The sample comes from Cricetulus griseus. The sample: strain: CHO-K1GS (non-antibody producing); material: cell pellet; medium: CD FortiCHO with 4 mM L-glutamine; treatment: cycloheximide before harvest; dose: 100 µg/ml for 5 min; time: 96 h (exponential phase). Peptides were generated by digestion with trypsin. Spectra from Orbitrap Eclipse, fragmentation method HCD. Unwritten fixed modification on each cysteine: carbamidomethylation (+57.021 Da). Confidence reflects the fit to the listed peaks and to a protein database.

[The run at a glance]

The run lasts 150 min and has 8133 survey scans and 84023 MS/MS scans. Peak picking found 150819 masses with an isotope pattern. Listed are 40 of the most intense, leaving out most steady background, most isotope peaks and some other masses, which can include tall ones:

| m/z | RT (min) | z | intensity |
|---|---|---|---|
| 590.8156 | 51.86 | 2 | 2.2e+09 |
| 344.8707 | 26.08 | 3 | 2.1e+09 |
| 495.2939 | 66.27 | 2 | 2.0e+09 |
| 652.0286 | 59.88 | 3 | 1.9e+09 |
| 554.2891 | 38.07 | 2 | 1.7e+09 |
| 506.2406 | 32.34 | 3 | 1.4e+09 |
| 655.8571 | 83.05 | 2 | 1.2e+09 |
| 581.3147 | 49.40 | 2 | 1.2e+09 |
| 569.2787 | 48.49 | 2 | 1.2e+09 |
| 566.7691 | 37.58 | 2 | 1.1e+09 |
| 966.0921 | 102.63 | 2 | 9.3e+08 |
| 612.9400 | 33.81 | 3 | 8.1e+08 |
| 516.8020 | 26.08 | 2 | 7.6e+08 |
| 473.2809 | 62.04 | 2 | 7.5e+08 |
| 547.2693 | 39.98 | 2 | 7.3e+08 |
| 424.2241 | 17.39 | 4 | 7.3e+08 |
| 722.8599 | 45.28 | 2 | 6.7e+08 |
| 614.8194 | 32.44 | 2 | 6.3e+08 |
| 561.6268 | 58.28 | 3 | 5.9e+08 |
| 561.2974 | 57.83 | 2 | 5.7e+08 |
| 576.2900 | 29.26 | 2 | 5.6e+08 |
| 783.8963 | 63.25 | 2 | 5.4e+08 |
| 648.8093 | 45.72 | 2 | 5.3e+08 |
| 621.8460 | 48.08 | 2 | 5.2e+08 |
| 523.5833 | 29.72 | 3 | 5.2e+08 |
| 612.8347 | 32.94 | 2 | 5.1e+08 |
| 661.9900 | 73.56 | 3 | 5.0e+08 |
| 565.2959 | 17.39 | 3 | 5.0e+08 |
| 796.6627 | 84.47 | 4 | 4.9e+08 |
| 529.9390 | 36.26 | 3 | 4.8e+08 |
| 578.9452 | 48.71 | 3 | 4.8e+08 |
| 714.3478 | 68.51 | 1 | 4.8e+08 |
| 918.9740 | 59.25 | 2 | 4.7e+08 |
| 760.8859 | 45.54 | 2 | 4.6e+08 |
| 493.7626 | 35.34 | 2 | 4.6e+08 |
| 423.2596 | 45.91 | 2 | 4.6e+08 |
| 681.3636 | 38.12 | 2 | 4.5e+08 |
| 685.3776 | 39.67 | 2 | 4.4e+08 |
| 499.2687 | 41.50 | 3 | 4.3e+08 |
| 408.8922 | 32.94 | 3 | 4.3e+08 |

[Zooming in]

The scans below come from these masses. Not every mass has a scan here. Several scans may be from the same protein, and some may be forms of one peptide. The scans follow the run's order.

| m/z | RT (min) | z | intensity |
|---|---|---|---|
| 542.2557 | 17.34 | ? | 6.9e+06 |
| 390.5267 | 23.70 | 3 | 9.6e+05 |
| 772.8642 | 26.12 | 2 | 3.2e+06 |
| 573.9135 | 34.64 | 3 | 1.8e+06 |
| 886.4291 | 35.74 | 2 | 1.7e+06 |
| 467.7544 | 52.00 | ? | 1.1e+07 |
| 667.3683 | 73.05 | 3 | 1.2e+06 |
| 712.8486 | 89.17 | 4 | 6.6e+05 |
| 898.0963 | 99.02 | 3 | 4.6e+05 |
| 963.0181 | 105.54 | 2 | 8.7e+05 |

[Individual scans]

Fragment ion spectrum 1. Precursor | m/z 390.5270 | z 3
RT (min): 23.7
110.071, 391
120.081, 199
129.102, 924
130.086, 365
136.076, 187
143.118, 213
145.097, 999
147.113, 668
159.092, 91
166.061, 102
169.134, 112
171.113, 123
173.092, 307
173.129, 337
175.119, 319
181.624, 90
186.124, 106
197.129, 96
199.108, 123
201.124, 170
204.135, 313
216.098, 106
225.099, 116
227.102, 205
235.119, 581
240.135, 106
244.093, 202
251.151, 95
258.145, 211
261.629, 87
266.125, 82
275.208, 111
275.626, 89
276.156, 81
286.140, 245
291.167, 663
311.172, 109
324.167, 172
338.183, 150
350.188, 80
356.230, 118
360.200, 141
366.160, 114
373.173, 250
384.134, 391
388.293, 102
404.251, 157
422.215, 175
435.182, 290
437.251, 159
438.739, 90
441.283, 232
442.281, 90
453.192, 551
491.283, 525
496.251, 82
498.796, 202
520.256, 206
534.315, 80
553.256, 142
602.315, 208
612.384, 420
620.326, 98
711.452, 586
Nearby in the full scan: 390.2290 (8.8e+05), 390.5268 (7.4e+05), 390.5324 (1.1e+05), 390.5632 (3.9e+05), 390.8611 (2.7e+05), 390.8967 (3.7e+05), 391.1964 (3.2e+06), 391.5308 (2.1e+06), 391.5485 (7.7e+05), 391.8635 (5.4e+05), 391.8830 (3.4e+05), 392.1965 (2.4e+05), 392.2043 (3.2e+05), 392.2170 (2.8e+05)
Ions assigned: y(1) +K (147.113) | y(2) +G (204.135) | y(3) +S (291.167) | y(4) +L (404.251) | y(5) +S (491.283) | y(6) +E (620.326) | b(2) +PH (235.119) | b(3) +M (366.160) | b(4) +S (453.192) | b(4)++ (227.102) | b(5)++ +P (275.626) | y(1)-H2O (129.102) | y(1)-NH3 (130.086) | y(2)-H2O (186.124) | y(6)-H2O (602.315) | y(7)-H2O++ (350.188) | b(4)-H2O (435.182) | int LSG-H2O (240.135) | int LSG (258.145) | immonium H (110.071)
Top hit: PHMSPESLSGK 0.99
From: Ribosome biogenesis protein BOP1 (Bop1, G3HWM5)

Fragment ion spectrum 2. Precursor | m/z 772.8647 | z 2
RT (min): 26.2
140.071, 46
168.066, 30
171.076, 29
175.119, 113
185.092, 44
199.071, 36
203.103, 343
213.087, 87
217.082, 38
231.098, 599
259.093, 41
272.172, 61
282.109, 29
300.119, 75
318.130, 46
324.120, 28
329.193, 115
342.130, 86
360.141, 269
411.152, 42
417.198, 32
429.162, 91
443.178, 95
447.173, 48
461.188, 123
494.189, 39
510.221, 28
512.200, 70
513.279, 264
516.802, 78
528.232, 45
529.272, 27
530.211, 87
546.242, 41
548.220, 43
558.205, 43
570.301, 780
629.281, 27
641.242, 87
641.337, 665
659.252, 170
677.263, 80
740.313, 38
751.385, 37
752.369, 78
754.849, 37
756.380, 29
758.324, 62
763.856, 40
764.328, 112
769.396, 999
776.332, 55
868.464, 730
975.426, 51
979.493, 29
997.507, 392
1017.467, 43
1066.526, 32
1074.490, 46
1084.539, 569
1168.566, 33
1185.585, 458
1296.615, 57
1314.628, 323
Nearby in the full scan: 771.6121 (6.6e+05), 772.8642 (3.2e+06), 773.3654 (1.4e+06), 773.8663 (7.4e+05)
Ions assigned: y(1) +R (175.119) | y(2) +P (272.172) | y(3) +G (329.193) | y(5) +PS (513.279) | y(6) +G (570.301) | y(7) +A (641.337) | y(8) +Q (769.396) | y(9) +V (868.464) | y(10) +E (997.507) | y(11) +S (1084.539) | y(12) +T (1185.585) | y(13) +E (1314.628) | b(2) +TE (231.098) | b(3) +E (360.141) | b(4) +T (461.188) | b(5) +S (548.220) | b(6) +E (677.263) | b(7) +V (776.332) | b(9) +QA (975.426) | y(8)-H2O (751.385) | y(8)-NH3 (752.369) | y(10)-H2O (979.493) | y(11)-H2O (1066.526) | y(12)-NH3 (1168.566) | y(13)-H2O (1296.615) | b(2)-H2O (213.087) | b(3)-H2O (342.130) | b(4)-H2O (443.178) | b(5)-H2O (530.211) | b(6)-H2O (659.252) | b(7)-H2O (758.324) | a(2) (203.103) | precursor-H2O++ (763.856) | int PS (185.092) | int SE-H2O (199.071) | int SE (217.082) | int EE (259.093) | int ETS-H2O (300.119) | int ETS (318.130) | int TSEV (417.198) | int EETS (447.173)
Top hit: TEETSEVQAGPSGPR 0.99
From: a variant or close relative of Ribosome biogenesis protein BOP1 (Bop1, G3HWM5)

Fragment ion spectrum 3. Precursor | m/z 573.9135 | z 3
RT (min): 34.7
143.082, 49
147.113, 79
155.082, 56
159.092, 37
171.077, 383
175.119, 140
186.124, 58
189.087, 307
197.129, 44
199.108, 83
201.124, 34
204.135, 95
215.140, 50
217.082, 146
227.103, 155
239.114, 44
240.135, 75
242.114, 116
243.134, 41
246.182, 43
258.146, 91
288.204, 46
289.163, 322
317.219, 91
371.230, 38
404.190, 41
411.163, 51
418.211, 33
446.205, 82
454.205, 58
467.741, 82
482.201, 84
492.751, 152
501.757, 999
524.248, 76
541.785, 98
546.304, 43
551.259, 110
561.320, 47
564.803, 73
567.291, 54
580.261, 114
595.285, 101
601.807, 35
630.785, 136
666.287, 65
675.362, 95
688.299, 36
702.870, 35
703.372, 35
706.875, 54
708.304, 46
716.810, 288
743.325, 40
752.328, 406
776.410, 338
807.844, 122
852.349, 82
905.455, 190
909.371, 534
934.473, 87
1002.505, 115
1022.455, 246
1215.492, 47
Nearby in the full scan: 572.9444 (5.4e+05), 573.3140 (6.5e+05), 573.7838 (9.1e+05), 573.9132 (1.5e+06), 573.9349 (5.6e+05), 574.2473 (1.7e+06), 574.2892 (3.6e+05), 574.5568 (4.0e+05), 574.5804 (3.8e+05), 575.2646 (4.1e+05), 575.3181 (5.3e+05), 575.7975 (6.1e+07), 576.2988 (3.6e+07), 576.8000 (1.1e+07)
Ions assigned: no ion series assigned
Top hit: not identified

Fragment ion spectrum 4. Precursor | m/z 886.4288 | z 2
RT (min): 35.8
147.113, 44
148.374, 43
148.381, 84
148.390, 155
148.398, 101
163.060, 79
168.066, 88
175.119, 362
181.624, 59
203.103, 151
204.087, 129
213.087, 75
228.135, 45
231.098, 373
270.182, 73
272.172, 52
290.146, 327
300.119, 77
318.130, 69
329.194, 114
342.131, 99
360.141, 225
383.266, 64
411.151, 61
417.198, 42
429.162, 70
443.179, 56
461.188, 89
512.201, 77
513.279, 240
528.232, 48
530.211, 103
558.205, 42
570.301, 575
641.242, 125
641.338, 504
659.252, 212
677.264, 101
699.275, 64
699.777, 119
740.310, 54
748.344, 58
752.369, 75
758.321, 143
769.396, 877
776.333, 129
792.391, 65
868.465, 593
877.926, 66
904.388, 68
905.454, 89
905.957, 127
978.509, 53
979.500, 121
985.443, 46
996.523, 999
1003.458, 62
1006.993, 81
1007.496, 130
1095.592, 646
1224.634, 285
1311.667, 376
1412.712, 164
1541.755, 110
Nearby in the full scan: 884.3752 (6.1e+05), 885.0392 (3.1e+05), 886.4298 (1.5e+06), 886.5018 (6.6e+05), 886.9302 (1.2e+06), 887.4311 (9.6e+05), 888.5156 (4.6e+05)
Ions assigned: y(1) +R (175.119) | y(2) +P (272.172) | y(3) +G (329.194) | y(5) +PS (513.279) | y(6) +G (570.301) | y(7) +A (641.338) | y(8) +Q (769.396) | y(9) +V (868.465) | y(10) +Q (996.523) | y(11) +V (1095.592) | y(12) +E (1224.634) | y(13) +S (1311.667) | y(14) +T (1412.712) | y(15) +E (1541.755) | b(2) +TE (231.098) | b(3) +E (360.141) | b(4) +T (461.188) | b(6) +SE (677.264) | b(7) +V (776.333) | b(8) +Q (904.388) | b(9) +V (1003.458) | y(8)-NH3 (752.369) | y(10)-H2O (978.509) | y(10)-NH3 (979.500) | b(2)-H2O (213.087) | b(3)-H2O (342.131) | b(4)-H2O (443.179) | b(5)-H2O (530.211) | b(6)-H2O (659.252) | b(7)-H2O (758.321) | b(9)-H2O (985.443) | a(2) (203.103) | int VQ (228.135) | int ETS-H2O (300.119) | int ETS (318.130) | int TSEV (417.198)
Top hit: TEETSEVQVQAGPSGPR 0.99
From: Ribosome biogenesis protein BOP1 (Bop1, G3HWM5)

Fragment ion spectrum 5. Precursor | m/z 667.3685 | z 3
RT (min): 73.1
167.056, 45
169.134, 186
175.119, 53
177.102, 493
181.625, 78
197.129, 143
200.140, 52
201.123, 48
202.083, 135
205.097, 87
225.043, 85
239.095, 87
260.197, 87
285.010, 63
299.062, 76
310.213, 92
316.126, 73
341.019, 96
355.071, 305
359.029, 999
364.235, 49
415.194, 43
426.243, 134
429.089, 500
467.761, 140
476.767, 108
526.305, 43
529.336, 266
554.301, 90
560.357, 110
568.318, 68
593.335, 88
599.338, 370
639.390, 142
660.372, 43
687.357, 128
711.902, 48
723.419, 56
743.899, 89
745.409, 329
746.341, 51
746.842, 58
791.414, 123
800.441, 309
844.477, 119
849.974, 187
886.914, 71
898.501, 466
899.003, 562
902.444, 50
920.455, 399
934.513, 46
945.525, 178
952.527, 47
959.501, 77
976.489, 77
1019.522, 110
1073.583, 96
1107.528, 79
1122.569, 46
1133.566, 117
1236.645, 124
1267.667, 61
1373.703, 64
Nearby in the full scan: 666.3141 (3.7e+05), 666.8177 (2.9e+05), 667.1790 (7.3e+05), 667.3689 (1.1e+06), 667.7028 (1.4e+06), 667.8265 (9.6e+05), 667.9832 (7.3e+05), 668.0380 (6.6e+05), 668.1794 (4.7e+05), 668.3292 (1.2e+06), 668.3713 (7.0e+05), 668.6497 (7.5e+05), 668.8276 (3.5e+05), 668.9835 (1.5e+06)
Ions assigned: y(2) +IK (260.197) | y(5) +PAT (529.336) | y(7) +SE (745.409) | y(8) +V (844.477) | y(9) +T (945.525) | y(10) +Q (1073.583) | y(11) +Y (1236.645) | y(12) +H (1373.703) | y(12)++ (687.357) | y(13)++ +L (743.899) | y(14)++ +L (800.441) | y(15)++ +V (849.974) | y(16)++ +P (898.501) | y(16)+++ (599.338) | b(2) +GF (205.097) | a(2) (177.102) | int PVL (310.213) | int LLH (364.235) | int PVLLH (560.357) | int PVLLHY (723.419) | y(16)++ 13C (899.003)
Top hit: GFPVLLHYQTVSEPATIK 0.99
From: HBS1-like protein (Hbs1l, A0A8C2N341)
Probably mixed in: SNNVEMDWVLK [z=2] - b(2) (202.083) | b(3) (316.126) | b(4) (415.194) | y(5) (660.372) | y(6) (791.414) | y(7) (920.455) | y(8) (1019.522) | y(9) (1133.566)

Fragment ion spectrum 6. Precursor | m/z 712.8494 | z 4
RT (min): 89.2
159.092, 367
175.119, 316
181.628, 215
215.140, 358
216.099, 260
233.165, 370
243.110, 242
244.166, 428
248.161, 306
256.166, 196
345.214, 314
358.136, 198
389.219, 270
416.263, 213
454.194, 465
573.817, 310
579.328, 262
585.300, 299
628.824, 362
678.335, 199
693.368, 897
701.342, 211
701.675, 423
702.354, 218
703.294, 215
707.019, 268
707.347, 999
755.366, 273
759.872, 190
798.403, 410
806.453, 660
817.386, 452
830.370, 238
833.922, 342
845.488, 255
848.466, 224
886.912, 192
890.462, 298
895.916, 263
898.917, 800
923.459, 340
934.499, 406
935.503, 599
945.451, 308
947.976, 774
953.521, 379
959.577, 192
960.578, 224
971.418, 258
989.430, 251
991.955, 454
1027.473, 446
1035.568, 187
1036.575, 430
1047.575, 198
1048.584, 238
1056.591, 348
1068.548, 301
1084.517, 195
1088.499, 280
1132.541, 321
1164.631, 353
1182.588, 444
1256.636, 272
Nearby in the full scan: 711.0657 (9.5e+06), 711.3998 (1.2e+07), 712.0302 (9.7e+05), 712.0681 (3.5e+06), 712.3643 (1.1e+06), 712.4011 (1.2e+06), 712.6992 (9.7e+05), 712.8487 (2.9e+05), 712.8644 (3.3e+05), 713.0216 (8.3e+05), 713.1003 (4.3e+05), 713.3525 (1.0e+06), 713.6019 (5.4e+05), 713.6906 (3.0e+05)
Ions assigned: y(1) +R (175.119) | y(4)+++ +DGK (159.092) | y(8) (923.459) | y(11) +PHV (1256.636) | y(11)++ (628.824) | y(12)++ +F (702.354) | y(13)++ +D (759.872) | y(14)++ +D (817.386) | y(15)++ +Y (898.917) | y(17)++ +AW (1027.473) | y(19)++ +PL (1132.541) | y(19)+++ (755.366) | b(2) +NT (216.099) | b(6) (585.300) | b(9)-H2O (848.466)
Top hit: NTVGNVPLAWYDDFPHVGYDLDGKR 0.99
From: Ribosome biogenesis protein BOP1 (Bop1, G3HWM5)

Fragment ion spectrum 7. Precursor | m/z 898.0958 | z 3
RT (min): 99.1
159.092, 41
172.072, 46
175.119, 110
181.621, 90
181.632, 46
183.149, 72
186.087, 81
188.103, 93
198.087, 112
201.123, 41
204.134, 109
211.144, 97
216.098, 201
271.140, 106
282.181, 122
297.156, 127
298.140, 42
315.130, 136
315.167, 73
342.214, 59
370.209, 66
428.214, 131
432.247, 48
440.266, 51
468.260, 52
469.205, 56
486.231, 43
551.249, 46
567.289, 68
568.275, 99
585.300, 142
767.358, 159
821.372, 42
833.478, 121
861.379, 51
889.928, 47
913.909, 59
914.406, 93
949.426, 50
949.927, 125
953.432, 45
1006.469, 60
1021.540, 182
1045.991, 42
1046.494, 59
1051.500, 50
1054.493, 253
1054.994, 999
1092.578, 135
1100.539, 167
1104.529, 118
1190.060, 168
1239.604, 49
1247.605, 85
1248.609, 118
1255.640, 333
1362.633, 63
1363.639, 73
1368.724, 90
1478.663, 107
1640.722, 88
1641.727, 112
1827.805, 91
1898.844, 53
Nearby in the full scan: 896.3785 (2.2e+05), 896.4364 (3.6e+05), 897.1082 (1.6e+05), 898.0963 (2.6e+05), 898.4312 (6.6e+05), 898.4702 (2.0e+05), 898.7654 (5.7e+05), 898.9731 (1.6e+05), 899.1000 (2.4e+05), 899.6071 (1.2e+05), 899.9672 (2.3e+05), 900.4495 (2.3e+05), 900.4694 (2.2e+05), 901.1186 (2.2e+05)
Relative to scan 6, the neutral mass is about 156.10 Da lighter. The peaks in common include that scan's b(2) and b(6). Moved by the same mass, divided by the ion's charge: that scan's y(8) to 767.358 (y(7) here), y(11) to 1100.539 (y(10) here), y(17)++ to 949.426 (y(16)++ here), y(19)++ to 1054.493 (y(18)++ here).
Ions assigned: y(2) +GK (204.134) | y(4) +LD (432.247) | y(7) +GYD (767.358) | y(10) +PHV (1100.539) | y(11) +F (1247.605) | y(12) +D (1362.633) | y(14) +YD (1640.722) | y(15)++ +W (913.909) | y(16)++ +A (949.426) | y(18)++ +PL (1054.493) | b(2) +NT (216.098) | b(3) +V (315.167) | b(5) +GN (486.231) | b(6) +V (585.300) | b(2)-H2O (198.087) | b(3)-H2O (297.156) | b(3)-NH3 (298.140) | b(5)-NH3 (469.205) | b(6)-H2O (567.289) | b(6)-NH3 (568.275) | a(2) (188.103) | int VGN (271.140) | int PLA (282.181) | int VGNV (370.209) | int PLAW (468.260) | immonium W (159.092) | y(15)++ 13C (914.406) | y(11) 13C (1248.609) | y(12) 13C (1363.639) | y(14) 13C (1641.727)
Top hit: NTVGNVPLAWYDDFPHVGYDLDGK 0.99
From: Ribosome biogenesis protein BOP1 (Bop1, G3HWM5)

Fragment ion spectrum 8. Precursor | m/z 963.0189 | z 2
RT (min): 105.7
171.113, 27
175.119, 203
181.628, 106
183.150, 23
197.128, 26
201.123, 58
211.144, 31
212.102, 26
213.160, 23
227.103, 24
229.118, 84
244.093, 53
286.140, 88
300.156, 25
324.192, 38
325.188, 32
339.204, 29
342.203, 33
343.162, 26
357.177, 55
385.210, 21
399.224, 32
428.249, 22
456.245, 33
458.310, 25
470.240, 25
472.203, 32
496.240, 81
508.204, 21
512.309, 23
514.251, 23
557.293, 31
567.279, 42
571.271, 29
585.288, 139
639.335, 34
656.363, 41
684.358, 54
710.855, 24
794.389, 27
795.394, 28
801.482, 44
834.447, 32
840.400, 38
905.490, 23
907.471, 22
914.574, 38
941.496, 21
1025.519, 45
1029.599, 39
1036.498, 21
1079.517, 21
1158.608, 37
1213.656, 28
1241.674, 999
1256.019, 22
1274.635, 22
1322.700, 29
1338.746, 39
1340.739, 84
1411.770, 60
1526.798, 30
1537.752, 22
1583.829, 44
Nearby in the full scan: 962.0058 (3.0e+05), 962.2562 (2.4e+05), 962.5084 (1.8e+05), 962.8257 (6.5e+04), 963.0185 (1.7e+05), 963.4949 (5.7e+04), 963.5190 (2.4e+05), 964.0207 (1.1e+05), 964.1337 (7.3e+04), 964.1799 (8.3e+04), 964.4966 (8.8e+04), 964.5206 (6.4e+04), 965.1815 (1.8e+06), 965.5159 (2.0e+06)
Ions assigned: y(1) +R (175.119) | y(4) +AVL (458.310) | y(7) +LTE (801.482) | y(8) +I (914.574) | y(9) +D (1029.599) | y(11) +PD (1241.674) | y(12) +V (1340.739) | y(13) +A (1411.770) | y(14) +D (1526.798) | y(15) +G (1583.829) | b(2) +EV (229.118) | b(3) +L (342.203) | b(4) +G (399.224) | b(5) +D (514.251) | b(6) +A (585.288) | b(7) +V (684.358) | b(3)-H2O (324.192) | b(5)-H2O (496.240) | b(6)-H2O (567.279) | a(2) (201.123) | a(6) (557.293) | a(7) (656.363) | int LG (171.113) | int VP (197.128) | int VL (213.160) | int GDA (244.093) | int LGD (286.140) | int EAV (300.156) | int GDAV (343.162) | int LGDA (357.177) | int VLGD (385.210)
Top hit: EVLGDAVPDDILTEAVLR 0.99
From: HBS1-like protein (Hbs1l, A0A8C2N341)

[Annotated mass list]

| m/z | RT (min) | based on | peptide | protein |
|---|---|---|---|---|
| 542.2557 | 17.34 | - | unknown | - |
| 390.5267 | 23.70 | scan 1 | PHMSPESLSGK | Bop1 |
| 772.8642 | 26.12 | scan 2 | TEETSEVQAGPSGPR | a variant or close relative of Bop1 |
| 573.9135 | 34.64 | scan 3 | unknown | - |
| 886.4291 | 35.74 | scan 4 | TEETSEVQVQAGPSGPR | Bop1 |
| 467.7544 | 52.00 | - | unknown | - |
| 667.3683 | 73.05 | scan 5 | GFPVLLHYQTVSEPATIK | Hbs1l |
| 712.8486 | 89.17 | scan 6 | NTVGNVPLAWYDDFPHVGYDLDGKR | Bop1 |
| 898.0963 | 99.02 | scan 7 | NTVGNVPLAWYDDFPHVGYDLDGK | Bop1 |
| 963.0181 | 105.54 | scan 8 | EVLGDAVPDDILTEAVLR | Hbs1l |

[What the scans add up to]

- Scans 1, 2, 4, 6 and 7: 5 peptides of Ribosome biogenesis protein BOP1 (Bop1, G3HWM5) or of its close relatives.
- Scans 5 and 8: 2 peptides of HBS1-like protein (Hbs1l, A0A8C2N341). These scans cover residues 86-103 and 595-612 of its 682 residues.